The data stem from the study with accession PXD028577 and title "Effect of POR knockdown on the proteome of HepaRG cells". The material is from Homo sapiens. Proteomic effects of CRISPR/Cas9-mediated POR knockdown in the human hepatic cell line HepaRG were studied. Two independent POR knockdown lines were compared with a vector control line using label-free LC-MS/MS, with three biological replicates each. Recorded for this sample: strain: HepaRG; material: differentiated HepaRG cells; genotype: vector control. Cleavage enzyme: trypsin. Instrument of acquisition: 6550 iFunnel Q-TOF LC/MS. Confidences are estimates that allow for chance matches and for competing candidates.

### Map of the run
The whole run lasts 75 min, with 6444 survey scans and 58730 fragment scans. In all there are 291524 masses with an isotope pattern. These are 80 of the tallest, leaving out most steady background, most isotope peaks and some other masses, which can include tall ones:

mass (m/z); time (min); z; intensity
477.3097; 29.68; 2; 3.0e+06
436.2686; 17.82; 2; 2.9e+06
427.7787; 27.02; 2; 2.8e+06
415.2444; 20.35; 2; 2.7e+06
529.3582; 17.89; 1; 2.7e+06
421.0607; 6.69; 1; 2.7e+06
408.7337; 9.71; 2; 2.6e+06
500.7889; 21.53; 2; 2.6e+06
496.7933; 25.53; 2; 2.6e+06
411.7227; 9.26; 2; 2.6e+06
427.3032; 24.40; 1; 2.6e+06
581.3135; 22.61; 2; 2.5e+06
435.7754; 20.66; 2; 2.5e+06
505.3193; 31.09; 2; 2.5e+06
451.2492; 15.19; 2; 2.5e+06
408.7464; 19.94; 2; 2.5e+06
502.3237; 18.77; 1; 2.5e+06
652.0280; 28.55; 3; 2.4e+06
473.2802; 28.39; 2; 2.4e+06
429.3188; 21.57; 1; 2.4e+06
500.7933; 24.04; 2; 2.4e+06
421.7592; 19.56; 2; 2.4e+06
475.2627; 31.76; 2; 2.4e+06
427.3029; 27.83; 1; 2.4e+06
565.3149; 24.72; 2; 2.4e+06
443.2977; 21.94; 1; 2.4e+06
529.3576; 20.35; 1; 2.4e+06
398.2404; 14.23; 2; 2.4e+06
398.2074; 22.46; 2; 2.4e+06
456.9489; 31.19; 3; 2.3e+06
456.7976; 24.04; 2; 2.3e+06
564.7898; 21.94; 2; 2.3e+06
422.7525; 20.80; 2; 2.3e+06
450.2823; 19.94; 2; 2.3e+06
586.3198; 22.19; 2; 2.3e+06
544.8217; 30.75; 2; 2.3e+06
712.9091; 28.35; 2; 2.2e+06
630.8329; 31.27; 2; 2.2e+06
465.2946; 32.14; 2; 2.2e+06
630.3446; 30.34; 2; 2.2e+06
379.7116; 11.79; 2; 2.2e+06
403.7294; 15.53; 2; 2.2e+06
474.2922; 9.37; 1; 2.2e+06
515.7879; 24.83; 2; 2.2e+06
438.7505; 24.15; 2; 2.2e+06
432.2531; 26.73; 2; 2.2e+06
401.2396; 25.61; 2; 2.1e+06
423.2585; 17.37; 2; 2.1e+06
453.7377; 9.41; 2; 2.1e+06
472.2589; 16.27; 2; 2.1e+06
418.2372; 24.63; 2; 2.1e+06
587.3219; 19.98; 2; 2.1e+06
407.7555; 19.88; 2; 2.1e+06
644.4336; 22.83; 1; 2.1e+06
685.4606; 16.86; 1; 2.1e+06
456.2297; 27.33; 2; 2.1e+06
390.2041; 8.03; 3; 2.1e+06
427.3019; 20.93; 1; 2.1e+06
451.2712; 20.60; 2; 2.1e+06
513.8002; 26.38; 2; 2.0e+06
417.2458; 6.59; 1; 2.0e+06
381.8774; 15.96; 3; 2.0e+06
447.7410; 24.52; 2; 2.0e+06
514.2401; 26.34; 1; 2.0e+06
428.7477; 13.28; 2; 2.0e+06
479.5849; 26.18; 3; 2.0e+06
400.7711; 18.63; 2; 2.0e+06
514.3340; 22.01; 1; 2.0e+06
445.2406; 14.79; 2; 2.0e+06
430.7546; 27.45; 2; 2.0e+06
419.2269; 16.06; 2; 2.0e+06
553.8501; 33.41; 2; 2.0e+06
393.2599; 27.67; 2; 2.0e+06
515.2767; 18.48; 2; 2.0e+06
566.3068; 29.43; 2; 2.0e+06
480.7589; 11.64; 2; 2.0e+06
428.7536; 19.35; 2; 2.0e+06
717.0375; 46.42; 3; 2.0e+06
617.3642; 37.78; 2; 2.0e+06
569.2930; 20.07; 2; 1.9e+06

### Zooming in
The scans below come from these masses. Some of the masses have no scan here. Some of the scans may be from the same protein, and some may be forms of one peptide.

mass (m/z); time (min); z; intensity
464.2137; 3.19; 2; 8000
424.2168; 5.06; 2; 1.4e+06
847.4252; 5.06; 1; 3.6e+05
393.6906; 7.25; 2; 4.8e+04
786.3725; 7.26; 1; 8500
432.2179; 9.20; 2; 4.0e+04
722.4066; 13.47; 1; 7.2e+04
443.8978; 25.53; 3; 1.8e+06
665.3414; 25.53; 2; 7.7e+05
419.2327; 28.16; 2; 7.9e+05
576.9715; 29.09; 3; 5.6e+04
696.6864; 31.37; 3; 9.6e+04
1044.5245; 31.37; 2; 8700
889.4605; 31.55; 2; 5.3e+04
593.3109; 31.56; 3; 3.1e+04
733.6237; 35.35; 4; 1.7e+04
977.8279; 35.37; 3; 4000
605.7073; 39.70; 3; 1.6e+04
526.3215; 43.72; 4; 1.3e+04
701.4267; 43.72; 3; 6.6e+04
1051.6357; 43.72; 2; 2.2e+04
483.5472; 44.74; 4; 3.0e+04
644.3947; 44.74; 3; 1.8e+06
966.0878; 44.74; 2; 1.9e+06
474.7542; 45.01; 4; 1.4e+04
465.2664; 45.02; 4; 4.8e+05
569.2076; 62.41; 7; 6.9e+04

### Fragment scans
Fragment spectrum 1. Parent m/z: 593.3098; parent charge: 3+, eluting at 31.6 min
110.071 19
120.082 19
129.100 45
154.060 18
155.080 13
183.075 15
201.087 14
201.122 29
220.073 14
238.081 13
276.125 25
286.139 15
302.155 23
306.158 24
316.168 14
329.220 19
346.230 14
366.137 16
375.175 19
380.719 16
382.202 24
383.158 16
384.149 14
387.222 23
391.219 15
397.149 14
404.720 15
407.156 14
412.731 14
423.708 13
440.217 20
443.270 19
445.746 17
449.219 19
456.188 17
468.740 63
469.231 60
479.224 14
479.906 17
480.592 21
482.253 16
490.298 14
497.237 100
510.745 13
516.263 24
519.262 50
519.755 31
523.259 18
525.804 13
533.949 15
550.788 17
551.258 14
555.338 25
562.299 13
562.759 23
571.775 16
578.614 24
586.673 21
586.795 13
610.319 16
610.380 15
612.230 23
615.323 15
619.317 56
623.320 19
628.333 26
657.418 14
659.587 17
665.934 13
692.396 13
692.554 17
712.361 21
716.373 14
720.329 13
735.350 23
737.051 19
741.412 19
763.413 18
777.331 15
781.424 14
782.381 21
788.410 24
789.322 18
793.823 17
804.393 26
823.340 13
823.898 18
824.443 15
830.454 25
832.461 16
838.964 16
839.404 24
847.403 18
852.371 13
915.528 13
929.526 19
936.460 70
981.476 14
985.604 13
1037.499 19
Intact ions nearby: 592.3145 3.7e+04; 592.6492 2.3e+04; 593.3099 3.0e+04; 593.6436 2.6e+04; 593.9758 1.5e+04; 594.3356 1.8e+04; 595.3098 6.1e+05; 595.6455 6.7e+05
Suggested sequence: EANSIIITPGYGLC[Carbamidomethyl]AAK (confidence 0.99)
Protein: NAD(P) transhydrogenase, mitochondrial (NNT, Q13423)
Fragment matches: 183.075 b2-H2O+, 201.087 b2+, 201.122 y2-NH3+, 384.149 b4-H2O+, 449.219 y4+, 468.740 y9++, 497.237 b5-H2O+, 510.745 y10-NH3++, 519.262 y10++, 562.299 y5+, 610.319 b6-H2O+, 619.317 y6+, 628.333 b6+, 741.412 b7+, 782.381 y7+, 824.443 b8-H2O+, 839.404 y8+, 936.460 y9+, 1037.499 y10+

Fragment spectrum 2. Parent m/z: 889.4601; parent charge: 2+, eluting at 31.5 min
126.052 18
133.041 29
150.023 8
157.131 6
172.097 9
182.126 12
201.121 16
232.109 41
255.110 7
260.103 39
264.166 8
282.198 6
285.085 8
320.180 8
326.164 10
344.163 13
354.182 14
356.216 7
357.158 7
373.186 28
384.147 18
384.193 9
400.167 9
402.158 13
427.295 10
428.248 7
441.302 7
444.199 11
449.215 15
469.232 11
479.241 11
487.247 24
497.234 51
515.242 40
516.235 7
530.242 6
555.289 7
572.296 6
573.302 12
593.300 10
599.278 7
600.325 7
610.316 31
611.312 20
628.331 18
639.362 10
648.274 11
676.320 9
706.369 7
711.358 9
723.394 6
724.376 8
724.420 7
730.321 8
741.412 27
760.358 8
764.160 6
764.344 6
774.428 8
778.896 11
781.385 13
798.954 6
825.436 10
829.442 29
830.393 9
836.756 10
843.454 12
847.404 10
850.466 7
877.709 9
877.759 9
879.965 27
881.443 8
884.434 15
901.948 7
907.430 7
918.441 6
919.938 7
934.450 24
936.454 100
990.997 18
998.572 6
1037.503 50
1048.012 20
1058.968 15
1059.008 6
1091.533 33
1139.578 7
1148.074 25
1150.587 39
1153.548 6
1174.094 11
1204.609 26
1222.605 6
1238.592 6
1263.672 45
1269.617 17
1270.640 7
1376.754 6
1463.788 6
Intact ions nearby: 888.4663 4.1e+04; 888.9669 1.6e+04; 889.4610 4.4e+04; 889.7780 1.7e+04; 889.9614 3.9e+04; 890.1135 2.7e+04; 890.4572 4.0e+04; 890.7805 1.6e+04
Same neutral mass as scan 1, in a different charge state and at about the same time. Shared peaks include that scan's b6+, b7+, y4+, y9+ and y10+.
Suggested sequence: EANSIIITPGYGLC[Carbamidomethyl]AAK (confidence 0.90)
Protein: NAD(P) transhydrogenase, mitochondrial (NNT, Q13423)
Fragment matches: 133.041 C(cam) immonium, 201.121 y2-NH3+, 384.147 b4-H2O+, 402.158 b4+, 428.248 internal-NSII, 441.302 internal-IIIT, 449.215 y4+, 487.247 a5+, 497.234 b5-H2O+, 515.242 b5+, 610.316 b6-H2O+, 628.331 b6+, 648.274 internal-PGYGLC[Carbamidomethyl], 723.394 b7-H2O+, 724.376 b7-NH3+, 741.412 b7+, 825.436 b8-NH3+, 936.454 y9+, 1037.503 y10+, 1150.587 y11+, 1263.672 y12+, 1376.754 y13+, 1463.788 y14+

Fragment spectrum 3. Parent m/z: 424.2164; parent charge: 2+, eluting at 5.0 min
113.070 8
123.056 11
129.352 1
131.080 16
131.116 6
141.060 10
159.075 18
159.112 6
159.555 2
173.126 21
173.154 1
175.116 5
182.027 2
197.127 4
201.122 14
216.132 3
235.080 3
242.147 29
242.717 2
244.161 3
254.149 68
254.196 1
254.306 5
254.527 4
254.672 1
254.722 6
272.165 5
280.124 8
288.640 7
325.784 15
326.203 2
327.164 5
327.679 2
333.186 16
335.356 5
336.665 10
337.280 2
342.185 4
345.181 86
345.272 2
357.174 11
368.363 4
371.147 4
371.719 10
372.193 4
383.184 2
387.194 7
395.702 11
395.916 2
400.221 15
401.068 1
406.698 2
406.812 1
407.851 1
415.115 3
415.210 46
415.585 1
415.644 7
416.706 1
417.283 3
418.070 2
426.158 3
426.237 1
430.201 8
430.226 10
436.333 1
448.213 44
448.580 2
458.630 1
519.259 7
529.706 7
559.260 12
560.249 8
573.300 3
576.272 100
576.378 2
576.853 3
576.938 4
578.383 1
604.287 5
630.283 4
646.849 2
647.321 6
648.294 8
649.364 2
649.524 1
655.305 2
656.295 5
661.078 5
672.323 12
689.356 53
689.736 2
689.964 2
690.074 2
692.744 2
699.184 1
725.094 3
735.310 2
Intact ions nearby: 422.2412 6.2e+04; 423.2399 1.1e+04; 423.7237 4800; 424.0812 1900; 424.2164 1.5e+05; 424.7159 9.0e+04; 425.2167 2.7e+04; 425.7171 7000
Suggested sequence: GTLQDGTR (confidence 0.99)
Protein: All-trans-retinol dehydrogenase [NAD(+)] ADH1B (ADH1B, P00325) (or a close relative)
Fragment matches: 131.080 a2+, 159.075 b2+, 175.116 y1+, 242.147 internal-LQ, 254.149 b3-H2O+, 272.165 b3+, 280.124 y5-NH3++, 288.640 y5++, 333.186 y3+, 336.665 y6-NH3++, 345.181 y6++, 357.174 internal-LQD, 387.194 y7-NH3++, 395.702 y7++, 400.221 b4+, 415.210 prec-H2O++, 430.201 y4-H2O+, 448.213 y4+, 576.272 y5+, 655.305 b7-H2O+, 656.295 b7-NH3+, 672.323 y6-NH3+, 689.356 y6+

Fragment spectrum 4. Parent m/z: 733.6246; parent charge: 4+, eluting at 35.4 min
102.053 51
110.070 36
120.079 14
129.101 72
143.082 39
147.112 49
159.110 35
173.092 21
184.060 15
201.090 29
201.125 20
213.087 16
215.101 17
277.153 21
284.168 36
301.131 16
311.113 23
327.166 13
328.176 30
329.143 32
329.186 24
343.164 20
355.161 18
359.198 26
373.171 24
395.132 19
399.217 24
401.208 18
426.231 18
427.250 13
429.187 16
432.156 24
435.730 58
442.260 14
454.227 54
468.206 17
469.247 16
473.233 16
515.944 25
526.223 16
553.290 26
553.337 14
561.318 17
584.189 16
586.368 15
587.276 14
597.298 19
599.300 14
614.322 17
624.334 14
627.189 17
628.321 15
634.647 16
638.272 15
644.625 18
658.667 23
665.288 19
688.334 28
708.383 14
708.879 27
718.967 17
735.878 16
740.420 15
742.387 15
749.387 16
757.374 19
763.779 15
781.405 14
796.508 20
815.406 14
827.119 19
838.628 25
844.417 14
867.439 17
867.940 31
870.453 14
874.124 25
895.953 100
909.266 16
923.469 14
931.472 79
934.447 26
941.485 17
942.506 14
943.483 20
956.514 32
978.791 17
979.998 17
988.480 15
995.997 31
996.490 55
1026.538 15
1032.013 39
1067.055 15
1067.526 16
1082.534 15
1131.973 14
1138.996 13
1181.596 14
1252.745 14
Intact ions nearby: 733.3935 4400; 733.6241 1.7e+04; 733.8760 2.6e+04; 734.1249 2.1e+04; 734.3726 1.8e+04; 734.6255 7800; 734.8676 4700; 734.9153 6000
Suggested sequence: EGSVVVDLAAEAGGNFETTKPGELYIHK (confidence 0.90)
Protein: NAD(P) transhydrogenase, mitochondrial (NNT, Q13423)
Fragment matches: 102.053 a1+, 110.070 H immonium, 120.079 F immonium, 129.101 y1-H2O+, 147.112 y1+, 284.168 y2+, 329.143 internal-AEAG, 355.161 b4-H2O+, 373.171 b4+, 427.250 internal-VVDL, 454.227 b5-H2O+, 553.290 b6-H2O+, 708.383 y12++, 749.387 y21+++, 781.405 b8-H2O+, 867.439 y15++, 867.940 y15++ iso1, 870.453 b9+, 895.953 y16++, 923.469 b10-H2O+, 931.472 y17++, 941.485 b10+, 956.514 y8+, 988.480 b20++, 995.997 y18++, 996.490 y18++ iso1

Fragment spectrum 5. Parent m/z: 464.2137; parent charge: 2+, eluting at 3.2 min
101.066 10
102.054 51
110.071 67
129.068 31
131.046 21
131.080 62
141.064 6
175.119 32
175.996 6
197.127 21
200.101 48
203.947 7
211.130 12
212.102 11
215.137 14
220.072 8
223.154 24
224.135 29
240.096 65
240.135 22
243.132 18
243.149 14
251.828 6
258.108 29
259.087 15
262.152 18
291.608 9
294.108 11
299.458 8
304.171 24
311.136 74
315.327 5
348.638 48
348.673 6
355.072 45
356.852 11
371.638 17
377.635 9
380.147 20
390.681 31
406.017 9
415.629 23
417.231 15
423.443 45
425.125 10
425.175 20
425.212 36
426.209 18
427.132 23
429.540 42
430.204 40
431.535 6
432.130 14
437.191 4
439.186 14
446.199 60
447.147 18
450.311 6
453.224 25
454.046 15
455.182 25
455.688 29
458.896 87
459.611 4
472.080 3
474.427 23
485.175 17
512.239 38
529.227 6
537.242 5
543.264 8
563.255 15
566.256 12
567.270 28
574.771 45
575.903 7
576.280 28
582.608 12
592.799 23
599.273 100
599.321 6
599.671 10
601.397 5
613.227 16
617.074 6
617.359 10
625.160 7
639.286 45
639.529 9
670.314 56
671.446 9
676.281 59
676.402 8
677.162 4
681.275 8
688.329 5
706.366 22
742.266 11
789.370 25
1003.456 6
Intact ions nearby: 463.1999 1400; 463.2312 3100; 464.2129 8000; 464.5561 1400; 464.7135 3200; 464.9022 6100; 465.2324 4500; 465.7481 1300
Suggested sequence: EQASSYSR (confidence 0.99)
Protein: Mitochondrial potassium channel (CCDC51, Q96ER9)
Fragment matches: 102.054 a1+, 175.119 y1+, 240.096 b2-H2O+, 258.108 b2+, 262.152 y2+, 311.136 b3-H2O+, 390.681 y7-H2O++, 425.212 y3+, 512.239 y4+, 599.273 y5+, 670.314 y6+

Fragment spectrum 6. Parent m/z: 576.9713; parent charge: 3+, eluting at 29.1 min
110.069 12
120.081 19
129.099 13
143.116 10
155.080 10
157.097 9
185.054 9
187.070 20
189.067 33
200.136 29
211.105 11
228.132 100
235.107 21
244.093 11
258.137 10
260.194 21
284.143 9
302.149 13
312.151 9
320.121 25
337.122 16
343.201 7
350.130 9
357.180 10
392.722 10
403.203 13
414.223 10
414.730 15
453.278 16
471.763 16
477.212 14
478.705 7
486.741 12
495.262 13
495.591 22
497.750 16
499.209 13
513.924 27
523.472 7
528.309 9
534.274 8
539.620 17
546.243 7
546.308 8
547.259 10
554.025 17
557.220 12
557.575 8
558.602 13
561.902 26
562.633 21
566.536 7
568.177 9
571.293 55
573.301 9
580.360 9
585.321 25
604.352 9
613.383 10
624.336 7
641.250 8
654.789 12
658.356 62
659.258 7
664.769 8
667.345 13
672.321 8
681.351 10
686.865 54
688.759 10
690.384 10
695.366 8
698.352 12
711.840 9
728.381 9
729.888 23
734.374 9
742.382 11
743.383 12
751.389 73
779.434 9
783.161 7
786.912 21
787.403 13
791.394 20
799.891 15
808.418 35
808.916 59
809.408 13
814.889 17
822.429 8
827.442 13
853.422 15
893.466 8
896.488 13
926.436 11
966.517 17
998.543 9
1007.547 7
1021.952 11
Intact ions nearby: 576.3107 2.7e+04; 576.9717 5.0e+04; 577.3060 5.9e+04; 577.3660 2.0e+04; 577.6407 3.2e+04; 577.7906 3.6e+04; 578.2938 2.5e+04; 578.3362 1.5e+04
Suggested sequence: INEGFDLLHSGK[Carbamyl]SIR (confidence 0.30); else none of these (confidence 0.70)
Protein: All-trans-retinol dehydrogenase [NAD(+)] ADH1B (ADH1B, P00325) (or a close relative), if the peptide is right
Fragment matches: 110.069 H immonium, 120.081 F immonium, 200.136 a2+, 211.105 b2-NH3+, 228.132 b2+, 320.121 internal-GFD, 414.223 y7++, 571.293 prec-NH3+++, 658.356 y11++, 659.258 b6-NH3+, 686.865 y12++, 690.384 y6+, 742.382 y13-H2O++, 751.389 y13++, 799.891 y14-NH3++, 808.418 y14++, 808.916 y14++ iso1, 827.442 y7+

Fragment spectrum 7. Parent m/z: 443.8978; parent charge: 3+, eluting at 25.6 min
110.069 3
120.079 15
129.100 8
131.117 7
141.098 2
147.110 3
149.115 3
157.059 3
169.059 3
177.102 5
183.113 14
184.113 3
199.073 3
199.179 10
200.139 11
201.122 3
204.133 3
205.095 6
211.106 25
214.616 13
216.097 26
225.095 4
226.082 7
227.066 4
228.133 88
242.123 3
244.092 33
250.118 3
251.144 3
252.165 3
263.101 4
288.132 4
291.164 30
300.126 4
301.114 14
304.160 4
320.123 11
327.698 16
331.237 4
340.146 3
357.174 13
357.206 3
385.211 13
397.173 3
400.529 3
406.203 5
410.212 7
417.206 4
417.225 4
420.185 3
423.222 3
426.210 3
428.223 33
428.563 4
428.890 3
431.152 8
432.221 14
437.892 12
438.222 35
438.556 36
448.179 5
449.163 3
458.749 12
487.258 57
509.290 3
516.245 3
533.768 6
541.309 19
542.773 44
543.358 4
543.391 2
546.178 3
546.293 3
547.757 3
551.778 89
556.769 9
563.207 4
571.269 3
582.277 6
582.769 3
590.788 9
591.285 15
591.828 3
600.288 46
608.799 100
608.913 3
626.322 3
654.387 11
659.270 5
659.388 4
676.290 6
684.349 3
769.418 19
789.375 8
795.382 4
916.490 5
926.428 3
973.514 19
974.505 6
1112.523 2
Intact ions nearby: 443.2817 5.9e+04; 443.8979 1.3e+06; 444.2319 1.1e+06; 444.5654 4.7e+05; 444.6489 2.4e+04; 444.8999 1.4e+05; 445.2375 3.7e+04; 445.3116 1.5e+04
Suggested sequence: INEGFDLLHSGK (confidence 0.99)
Protein: All-trans-retinol dehydrogenase [NAD(+)] ADH1B (ADH1B, P00325) (or a close relative)
Fragment matches: 110.069 H immonium, 120.079 F immonium, 129.100 y1-H2O+, 147.110 y1+, 177.102 internal-GF-CO, 200.139 a2+, 204.133 y2+, 205.095 internal-GF, 211.106 b2-NH3+, 214.616 y4++, 216.097 internal-NE-CO, 225.095 internal-HS, 226.082 internal-NE-H2O, 228.133 b2+, 244.092 internal-NE, 263.101 internal-FD, 291.164 y3+, 301.114 internal-NEG, 320.123 internal-GFD, 327.698 y6++, 340.146 b3-NH3+, 357.174 b3+, 385.211 y7++, 397.173 b4-NH3+, 406.203 y11+++, 410.212 y4-H2O+, 428.223 y4+, 437.892 prec-H2O+++, 438.222 prec-NH3+++, 438.556 prec-NH3+++ iso1, 448.179 internal-NEGF, 449.163 internal-EGFD, 458.749 y8++, 487.258 y9++, 541.309 y5+, 542.773 y10-H2O++, 551.778 y10++, 600.288 y11-NH3++, 608.799 y11++, 654.387 y6+, 659.270 b6-NH3+, 676.290 b6+, 769.418 y7+, 789.375 b7+, 916.490 y8+, 973.514 y9+

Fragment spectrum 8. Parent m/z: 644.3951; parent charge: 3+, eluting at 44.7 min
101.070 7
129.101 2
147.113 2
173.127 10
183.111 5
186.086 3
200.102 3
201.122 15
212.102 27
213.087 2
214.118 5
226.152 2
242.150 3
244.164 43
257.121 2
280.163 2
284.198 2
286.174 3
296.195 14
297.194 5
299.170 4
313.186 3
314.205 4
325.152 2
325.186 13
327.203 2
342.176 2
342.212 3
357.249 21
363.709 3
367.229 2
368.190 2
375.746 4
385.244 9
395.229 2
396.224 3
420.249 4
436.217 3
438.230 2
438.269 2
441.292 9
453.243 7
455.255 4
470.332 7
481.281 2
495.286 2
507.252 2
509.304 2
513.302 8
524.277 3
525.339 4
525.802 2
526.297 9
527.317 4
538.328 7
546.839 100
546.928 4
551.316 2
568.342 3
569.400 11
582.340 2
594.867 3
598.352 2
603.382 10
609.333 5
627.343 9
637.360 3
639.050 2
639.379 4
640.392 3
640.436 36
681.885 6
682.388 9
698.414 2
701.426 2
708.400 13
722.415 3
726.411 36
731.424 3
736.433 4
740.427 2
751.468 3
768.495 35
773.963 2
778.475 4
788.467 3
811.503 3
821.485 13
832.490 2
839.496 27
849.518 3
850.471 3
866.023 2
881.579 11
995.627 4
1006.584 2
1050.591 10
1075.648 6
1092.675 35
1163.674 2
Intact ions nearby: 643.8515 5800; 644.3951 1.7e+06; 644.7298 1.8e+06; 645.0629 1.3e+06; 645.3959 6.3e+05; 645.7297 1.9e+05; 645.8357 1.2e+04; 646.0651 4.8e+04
Suggested sequence: VTIAQGGVLPNIQAVLLPK (confidence 0.99)
Protein: Histone H2A type 1-D (H2AC7, P20671) (or a close relative)
Fragment matches: 101.070 Q immonium, 129.101 y1-H2O+, 147.113 y1+, 173.127 a2+, 183.111 b2-H2O+, 186.086 internal-QG, 200.102 internal-AQ, 201.122 b2+, 212.102 internal-PN, 214.118 internal-GGV, 226.152 y2-H2O+, 242.150 internal-IQ, 244.164 y2+, 257.121 internal-AQG, 284.198 internal-AVL, 286.174 internal-TIA, 296.195 b3-H2O+, 299.170 internal-QAV, 313.186 internal-IAQ, 314.205 b3+, 325.186 internal-LPN, 327.203 internal-GGVL, 342.176 internal-QGGV, 357.249 y3+, 367.229 b4-H2O+, 385.244 b4+, 438.269 internal-LPNI, 441.292 y8++, 453.243 internal-PNIQ, 470.332 y4+, 495.286 b5-H2O+, 513.302 b5+, 524.277 internal-PNIQA, 538.328 y10-NH3++, 546.839 y10++, 569.400 y5+, 594.867 y11-NH3++, 603.382 y11++, 609.333 b7-H2O+, 627.343 b7+, 640.436 y6+, 698.414 a8+, 701.426 y14-NH3++, 708.400 b8-H2O+, 726.411 b8+, 751.468 y7-NH3+, 768.495 y7+, 773.963 y15++, 811.503 a9+, 821.485 b9-H2O+, 839.496 b9+, 866.023 y17++, 881.579 y8+, 995.627 y9+, 1050.591 b11+, 1075.648 y10-NH3+, 1092.675 y10+, 1163.674 b12+

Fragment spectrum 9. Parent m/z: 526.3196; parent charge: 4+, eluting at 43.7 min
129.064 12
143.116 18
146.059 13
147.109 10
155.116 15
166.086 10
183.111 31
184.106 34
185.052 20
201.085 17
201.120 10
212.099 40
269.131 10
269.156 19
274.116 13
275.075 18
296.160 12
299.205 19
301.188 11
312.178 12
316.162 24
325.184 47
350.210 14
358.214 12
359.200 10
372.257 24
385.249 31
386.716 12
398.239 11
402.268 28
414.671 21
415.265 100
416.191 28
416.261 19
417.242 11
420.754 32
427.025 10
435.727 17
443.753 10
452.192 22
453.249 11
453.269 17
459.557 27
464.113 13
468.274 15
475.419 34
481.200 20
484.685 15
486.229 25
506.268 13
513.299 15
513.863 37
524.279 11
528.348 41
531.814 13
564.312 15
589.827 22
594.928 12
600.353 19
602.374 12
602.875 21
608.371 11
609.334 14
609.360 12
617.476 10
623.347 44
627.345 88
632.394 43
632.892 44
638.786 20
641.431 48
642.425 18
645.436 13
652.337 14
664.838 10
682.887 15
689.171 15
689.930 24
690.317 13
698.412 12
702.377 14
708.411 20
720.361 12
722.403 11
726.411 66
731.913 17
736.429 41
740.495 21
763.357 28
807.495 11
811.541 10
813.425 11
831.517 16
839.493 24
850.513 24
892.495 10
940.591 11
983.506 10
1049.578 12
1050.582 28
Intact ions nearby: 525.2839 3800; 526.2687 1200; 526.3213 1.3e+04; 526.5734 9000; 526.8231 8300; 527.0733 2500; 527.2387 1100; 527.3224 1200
Relative to scan 8, this peptide measures about 171.09 Da heavier. Shared peaks include scan 8's b2+, b4+, b5+, b7+, b8+, b9+ and b11+. Shifted by that mass, divided by the ion's charge: scan 8's y3+ to 528.348 (y4+ here), y4+ to 641.431 (y5+ here), y5+ to 740.495 (y6+ here), y10++ to 632.394 (y11++ here).
Suggested sequence: VTIAQGGVLPNIQAVLLPK[Carbamyl]K (confidence 0.85); else VTIAQGGVLPNIQAVLLPKK[Carbamyl] (confidence 0.05)
Protein: Histone H2A type 1-D (H2AC7, P20671) (or a close relative)
Fragment matches (top candidate): 183.111 b2-H2O+, 201.120 b2+, 301.188 y2-NH3+, 325.184 internal-LPN, 385.249 b4+, 398.239 y3-NH3+, 415.265 y3+, 513.299 b5+, 524.279 internal-PNIQA, 528.348 y4+, 609.334 b7-H2O+, 623.347 internal-PNIQAV, 627.345 b7+, 632.394 y11++, 632.892 y11++ iso1, 641.431 y5+, 698.412 a8+, 708.411 b8-H2O+, 726.411 b8+, 740.495 y6+, 811.541 y7+, 839.493 b9+, 1050.582 b11+

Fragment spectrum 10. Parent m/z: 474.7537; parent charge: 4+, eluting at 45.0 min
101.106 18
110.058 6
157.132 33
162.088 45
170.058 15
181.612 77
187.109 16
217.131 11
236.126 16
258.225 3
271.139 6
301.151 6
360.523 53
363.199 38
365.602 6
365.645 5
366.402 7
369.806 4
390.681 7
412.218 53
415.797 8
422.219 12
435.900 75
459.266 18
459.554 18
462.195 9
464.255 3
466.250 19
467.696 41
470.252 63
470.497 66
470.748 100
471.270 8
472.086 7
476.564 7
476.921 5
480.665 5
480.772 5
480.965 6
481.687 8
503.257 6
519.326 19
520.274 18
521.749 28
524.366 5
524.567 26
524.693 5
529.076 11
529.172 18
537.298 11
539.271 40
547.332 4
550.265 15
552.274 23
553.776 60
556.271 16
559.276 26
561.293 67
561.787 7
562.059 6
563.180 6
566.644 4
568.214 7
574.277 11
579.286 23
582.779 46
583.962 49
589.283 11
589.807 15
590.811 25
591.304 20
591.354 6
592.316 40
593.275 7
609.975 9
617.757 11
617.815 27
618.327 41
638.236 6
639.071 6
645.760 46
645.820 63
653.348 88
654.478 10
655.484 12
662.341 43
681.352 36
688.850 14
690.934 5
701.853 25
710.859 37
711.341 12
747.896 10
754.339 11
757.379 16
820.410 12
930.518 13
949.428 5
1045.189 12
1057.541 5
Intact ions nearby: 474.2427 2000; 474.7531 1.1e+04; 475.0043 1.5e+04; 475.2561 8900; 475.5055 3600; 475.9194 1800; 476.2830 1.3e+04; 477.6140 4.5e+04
Suggested sequence: unidentified

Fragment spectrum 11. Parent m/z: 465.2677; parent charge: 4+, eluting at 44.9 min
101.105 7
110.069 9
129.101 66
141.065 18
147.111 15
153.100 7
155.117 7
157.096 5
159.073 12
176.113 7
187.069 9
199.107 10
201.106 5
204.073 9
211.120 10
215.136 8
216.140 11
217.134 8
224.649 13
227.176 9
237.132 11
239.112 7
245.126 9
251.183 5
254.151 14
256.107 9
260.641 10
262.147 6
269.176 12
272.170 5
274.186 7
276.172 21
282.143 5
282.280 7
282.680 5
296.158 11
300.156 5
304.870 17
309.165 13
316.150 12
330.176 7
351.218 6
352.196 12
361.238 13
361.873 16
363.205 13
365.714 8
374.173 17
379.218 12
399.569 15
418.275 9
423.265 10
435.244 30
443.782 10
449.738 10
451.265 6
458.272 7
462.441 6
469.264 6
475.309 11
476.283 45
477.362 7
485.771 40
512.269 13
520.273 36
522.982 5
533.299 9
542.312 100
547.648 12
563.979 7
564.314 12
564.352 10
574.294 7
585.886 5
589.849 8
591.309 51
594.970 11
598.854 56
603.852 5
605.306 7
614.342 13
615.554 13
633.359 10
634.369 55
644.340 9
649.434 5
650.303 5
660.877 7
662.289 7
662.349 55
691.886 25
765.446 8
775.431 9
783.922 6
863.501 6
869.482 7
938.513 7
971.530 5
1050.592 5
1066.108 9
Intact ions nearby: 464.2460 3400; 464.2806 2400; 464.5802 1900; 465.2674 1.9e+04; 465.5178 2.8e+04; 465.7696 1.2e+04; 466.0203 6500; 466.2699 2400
Suggested sequence: KFSLDALITHVLPFEK (confidence 0.99)
Protein: All-trans-retinol dehydrogenase [NAD(+)] ADH1B (ADH1B, P00325) (or a close relative)
Fragment matches: 101.105 a1+, 110.069 H immonium, 129.101 y1-H2O+, 147.111 y1+, 187.069 internal-DA, 215.136 internal-IT, 217.134 internal-PF-CO, 227.176 internal-LI, 237.132 internal-HV, 239.112 internal-TH, 245.126 internal-PF, 260.641 y4++, 276.172 b2+, 296.158 b5++, 300.156 internal-LDA, 316.150 internal-SLD, 352.196 internal-ITH, 361.873 y9+++, 363.205 b3+, 379.218 b7-H2O++, 399.569 y10+++, 435.244 y7++, 451.265 internal-ITHV, 458.272 b4-H2O+, 476.283 b4+, 485.771 y8++, 520.273 y4+, 533.299 y9-H2O++, 542.312 y9++, 574.294 b5-NH3+, 589.849 y10-H2O++, 591.309 b5+, 598.854 y10++, 633.359 y5+, 634.369 y11++, 644.340 b6-H2O+, 660.877 b12-H2O++, 662.349 b6+, 691.886 y12++, 775.431 b7+, 869.482 y7+

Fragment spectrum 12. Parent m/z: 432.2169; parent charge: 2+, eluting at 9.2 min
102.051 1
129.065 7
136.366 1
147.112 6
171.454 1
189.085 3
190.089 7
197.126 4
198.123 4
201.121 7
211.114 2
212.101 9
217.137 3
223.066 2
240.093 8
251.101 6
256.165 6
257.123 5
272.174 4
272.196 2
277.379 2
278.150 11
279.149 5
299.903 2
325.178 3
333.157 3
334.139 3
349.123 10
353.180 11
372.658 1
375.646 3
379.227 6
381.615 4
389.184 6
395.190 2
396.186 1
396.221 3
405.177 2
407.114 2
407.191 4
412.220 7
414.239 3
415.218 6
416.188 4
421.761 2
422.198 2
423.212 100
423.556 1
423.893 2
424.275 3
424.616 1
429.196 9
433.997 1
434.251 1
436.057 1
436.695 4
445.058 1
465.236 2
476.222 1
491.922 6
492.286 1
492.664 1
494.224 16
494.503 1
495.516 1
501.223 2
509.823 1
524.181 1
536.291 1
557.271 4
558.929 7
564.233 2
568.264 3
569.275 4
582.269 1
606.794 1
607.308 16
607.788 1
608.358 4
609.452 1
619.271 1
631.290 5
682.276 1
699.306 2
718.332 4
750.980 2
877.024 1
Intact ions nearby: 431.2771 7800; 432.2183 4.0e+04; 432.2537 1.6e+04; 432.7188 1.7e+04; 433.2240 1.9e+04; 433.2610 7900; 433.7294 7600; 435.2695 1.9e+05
Suggested sequence: QQLSEMK (confidence 0.99)
Protein: Ribosome-binding protein 1 (RRBP1, Q9P2E9)
Fragment matches: 147.112 y1+, 201.121 internal-LS, 240.093 b2-NH3+, 257.123 b2+, 278.150 y2+, 353.180 b3-NH3+, 389.184 y3-H2O+, 407.191 y3+, 423.212 prec-H2O++, 494.224 y4+, 568.264 b5-H2O+, 607.308 y5+, 699.306 b6-H2O+, 718.332 y6-NH3+

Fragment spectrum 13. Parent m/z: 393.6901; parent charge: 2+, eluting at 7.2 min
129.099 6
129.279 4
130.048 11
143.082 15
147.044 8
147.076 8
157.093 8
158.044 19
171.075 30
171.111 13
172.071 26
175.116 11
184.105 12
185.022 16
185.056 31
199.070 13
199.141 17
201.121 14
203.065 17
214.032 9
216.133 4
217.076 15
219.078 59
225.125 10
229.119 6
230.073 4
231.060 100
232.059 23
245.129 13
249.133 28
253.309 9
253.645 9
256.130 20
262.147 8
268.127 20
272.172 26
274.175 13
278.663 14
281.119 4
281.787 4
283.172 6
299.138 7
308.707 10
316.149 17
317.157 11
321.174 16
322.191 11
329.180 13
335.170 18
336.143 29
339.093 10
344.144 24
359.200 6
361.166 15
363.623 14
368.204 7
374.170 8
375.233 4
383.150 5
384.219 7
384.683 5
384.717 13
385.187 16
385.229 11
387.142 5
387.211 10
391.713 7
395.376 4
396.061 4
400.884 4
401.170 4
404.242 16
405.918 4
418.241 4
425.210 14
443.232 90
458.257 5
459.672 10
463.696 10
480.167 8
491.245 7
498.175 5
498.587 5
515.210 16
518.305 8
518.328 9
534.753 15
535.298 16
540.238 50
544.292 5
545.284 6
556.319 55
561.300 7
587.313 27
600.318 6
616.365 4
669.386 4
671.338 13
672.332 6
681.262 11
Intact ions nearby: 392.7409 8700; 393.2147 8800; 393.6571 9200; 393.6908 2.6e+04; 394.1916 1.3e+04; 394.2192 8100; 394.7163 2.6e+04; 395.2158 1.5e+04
Suggested sequence: N[Deamidated]DLGNPR (confidence 0.95)
Protein: All-trans-retinol dehydrogenase [NAD(+)] ADH1B (ADH1B, P00325) (or a close relative)
Fragment matches: 175.116 y1+, 203.065 a2+, 214.032 b2-NH3+, 231.060 b2+, 272.172 y2+, 278.663 y5++, 316.149 a3+, 344.144 b3+, 368.204 y3-H2O+, 383.150 b4-H2O+, 384.683 prec-H2O++, 401.170 b4+, 443.232 y4+, 498.175 b5-NH3+, 515.210 b5+, 556.319 y5+, 671.338 y6+

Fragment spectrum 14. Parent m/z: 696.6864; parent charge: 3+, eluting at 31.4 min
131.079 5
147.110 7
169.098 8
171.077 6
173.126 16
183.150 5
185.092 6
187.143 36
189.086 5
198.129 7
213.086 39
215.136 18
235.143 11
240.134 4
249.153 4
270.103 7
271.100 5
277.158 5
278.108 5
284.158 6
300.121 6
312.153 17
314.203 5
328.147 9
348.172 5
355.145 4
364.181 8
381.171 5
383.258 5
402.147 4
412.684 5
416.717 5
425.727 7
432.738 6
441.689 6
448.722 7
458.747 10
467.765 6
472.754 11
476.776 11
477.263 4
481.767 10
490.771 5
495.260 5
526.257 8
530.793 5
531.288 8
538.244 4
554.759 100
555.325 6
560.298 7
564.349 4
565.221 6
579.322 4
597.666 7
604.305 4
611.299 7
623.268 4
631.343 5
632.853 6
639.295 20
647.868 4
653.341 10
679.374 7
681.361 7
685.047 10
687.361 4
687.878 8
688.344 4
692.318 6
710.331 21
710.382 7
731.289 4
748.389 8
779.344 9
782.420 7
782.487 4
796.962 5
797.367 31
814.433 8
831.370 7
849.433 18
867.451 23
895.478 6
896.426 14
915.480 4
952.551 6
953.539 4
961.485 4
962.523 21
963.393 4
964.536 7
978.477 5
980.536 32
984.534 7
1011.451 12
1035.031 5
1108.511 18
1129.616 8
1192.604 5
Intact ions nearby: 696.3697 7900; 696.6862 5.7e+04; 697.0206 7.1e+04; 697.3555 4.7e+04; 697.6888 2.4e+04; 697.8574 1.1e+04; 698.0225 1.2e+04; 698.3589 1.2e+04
Suggested sequence: TIVLHDTSLPDVSATDFEK (confidence 0.99)
Protein: Ketohexokinase (KHK, P50053)
Fragment matches: 147.110 y1+, 171.077 internal-TS-H2O, 185.092 internal-PD-CO, 187.143 a2+, 189.086 internal-TS, 213.086 internal-PD, 215.136 b2+, 312.153 internal-PDV, 314.203 b3+, 448.722 y8++, 481.767 b9-H2O++, 490.771 b9++, 538.244 y4+, 554.759 y10++, 564.349 b5+, 611.299 y11++, 639.295 y5+, 679.374 b6+, 692.318 y6-H2O+, 710.331 y6+, 779.344 y7-H2O+, 797.367 y7+, 831.370 y15++, 849.433 b8-H2O+, 867.451 b8+, 896.426 y8+, 962.523 b9-H2O+, 980.536 b9+, 1011.451 y9+, 1108.511 y10+, 1192.604 b11+

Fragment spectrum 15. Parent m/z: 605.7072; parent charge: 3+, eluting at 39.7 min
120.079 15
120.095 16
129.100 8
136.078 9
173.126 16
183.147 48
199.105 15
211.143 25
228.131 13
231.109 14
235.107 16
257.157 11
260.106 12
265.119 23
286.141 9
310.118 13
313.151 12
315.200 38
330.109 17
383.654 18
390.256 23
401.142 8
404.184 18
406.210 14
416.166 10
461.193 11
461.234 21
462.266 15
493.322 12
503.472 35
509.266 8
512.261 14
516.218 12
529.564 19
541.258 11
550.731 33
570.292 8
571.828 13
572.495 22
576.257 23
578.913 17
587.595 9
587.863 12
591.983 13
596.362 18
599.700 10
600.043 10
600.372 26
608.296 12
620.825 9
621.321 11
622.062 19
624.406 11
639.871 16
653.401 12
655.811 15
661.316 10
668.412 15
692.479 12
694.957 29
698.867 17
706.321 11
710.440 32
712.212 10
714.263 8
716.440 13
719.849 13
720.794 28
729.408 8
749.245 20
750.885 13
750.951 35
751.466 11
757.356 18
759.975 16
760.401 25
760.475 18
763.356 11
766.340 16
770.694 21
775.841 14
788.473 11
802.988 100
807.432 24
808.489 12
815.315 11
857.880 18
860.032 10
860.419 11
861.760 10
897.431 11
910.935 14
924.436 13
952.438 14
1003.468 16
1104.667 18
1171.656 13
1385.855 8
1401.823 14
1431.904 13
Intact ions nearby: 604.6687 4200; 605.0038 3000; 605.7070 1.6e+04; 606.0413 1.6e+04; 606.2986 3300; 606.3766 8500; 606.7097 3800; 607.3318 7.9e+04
Suggested sequence: unassigned

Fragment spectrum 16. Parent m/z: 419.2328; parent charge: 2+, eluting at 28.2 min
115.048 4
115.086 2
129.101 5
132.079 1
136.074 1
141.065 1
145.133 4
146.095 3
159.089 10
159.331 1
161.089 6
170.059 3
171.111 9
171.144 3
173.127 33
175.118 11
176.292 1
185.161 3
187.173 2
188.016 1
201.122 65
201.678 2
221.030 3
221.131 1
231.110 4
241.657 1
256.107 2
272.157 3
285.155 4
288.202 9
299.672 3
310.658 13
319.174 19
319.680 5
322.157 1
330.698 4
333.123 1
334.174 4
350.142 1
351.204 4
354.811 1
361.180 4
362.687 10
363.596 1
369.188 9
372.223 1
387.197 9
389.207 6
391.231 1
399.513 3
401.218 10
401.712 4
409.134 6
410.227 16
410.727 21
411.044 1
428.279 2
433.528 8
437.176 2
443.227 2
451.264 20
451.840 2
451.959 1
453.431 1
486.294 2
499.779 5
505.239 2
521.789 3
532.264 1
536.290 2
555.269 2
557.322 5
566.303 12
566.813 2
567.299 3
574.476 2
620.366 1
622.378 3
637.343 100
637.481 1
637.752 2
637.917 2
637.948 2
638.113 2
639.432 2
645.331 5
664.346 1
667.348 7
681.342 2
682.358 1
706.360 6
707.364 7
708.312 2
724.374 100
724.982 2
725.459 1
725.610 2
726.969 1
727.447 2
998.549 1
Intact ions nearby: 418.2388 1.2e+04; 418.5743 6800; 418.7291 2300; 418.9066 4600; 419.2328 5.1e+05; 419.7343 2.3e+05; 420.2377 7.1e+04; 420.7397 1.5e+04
Suggested sequence: unknown

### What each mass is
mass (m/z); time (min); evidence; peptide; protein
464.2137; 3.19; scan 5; EQASSYSR; CCDC51
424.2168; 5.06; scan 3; GTLQDGTR; ADH1B (or a close relative)
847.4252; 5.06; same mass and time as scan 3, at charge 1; GTLQDGTR; ADH1B (or a close relative)
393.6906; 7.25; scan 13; N[Deamidated]DLGNPR; ADH1B (or a close relative)
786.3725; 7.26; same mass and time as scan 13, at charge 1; N[Deamidated]DLGNPR; ADH1B (or a close relative)
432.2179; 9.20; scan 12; QQLSEMK; RRBP1
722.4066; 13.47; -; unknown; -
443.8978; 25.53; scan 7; INEGFDLLHSGK; ADH1B (or a close relative)
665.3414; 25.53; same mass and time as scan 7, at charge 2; INEGFDLLHSGK; ADH1B (or a close relative)
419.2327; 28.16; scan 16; unknown; -
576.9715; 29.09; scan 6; INEGFDLLHSGK[Carbamyl]SIR (only a guess); ADH1B (or a close relative), if the peptide is right
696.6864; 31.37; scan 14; TIVLHDTSLPDVSATDFEK; KHK
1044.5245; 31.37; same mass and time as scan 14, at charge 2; TIVLHDTSLPDVSATDFEK; KHK
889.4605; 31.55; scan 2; EANSIIITPGYGLC[Carbamidomethyl]AAK; NNT
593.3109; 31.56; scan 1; EANSIIITPGYGLC[Carbamidomethyl]AAK; NNT
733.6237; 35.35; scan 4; EGSVVVDLAAEAGGNFETTKPGELYIHK; NNT
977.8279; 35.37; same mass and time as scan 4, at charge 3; EGSVVVDLAAEAGGNFETTKPGELYIHK; NNT
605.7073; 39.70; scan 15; unknown; -
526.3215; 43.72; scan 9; VTIAQGGVLPNIQAVLLPK[Carbamyl]K (site uncertain); H2AC7 (or a close relative)
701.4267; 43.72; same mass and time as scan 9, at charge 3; VTIAQGGVLPNIQAVLLPK[Carbamyl]K (site uncertain); H2AC7 (or a close relative)
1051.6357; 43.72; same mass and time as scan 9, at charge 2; VTIAQGGVLPNIQAVLLPK[Carbamyl]K (site uncertain); H2AC7 (or a close relative)
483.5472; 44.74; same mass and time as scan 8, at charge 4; VTIAQGGVLPNIQAVLLPK; H2AC7 (or a close relative)
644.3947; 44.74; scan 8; VTIAQGGVLPNIQAVLLPK; H2AC7 (or a close relative)
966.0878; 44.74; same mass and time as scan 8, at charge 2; VTIAQGGVLPNIQAVLLPK; H2AC7 (or a close relative)
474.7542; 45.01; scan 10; unknown; -
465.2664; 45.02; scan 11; KFSLDALITHVLPFEK; ADH1B (or a close relative)
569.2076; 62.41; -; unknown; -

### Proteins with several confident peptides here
- Scans 1, 2 and 4: 2 peptides of NAD(P) transhydrogenase, mitochondrial (NNT, Q13423). These scans cover residues 339-366 and 923-939 of its 1086 residues.
- Scans 3, 7, 11 and 13: 4 peptides of All-trans-retinol dehydrogenase [NAD(+)] ADH1B (ADH1B, P00325). These scans cover residues 115-129 and 340-367 of its 375 residues. Each could also come from a close relative. Scan 6 may belong here too.
- Scans 8 and 9: 2 peptides of Histone H2A type 1-D (H2AC7, P20671). These scans cover residues 101-120 of its 130 residues. Each could also come from a close relative.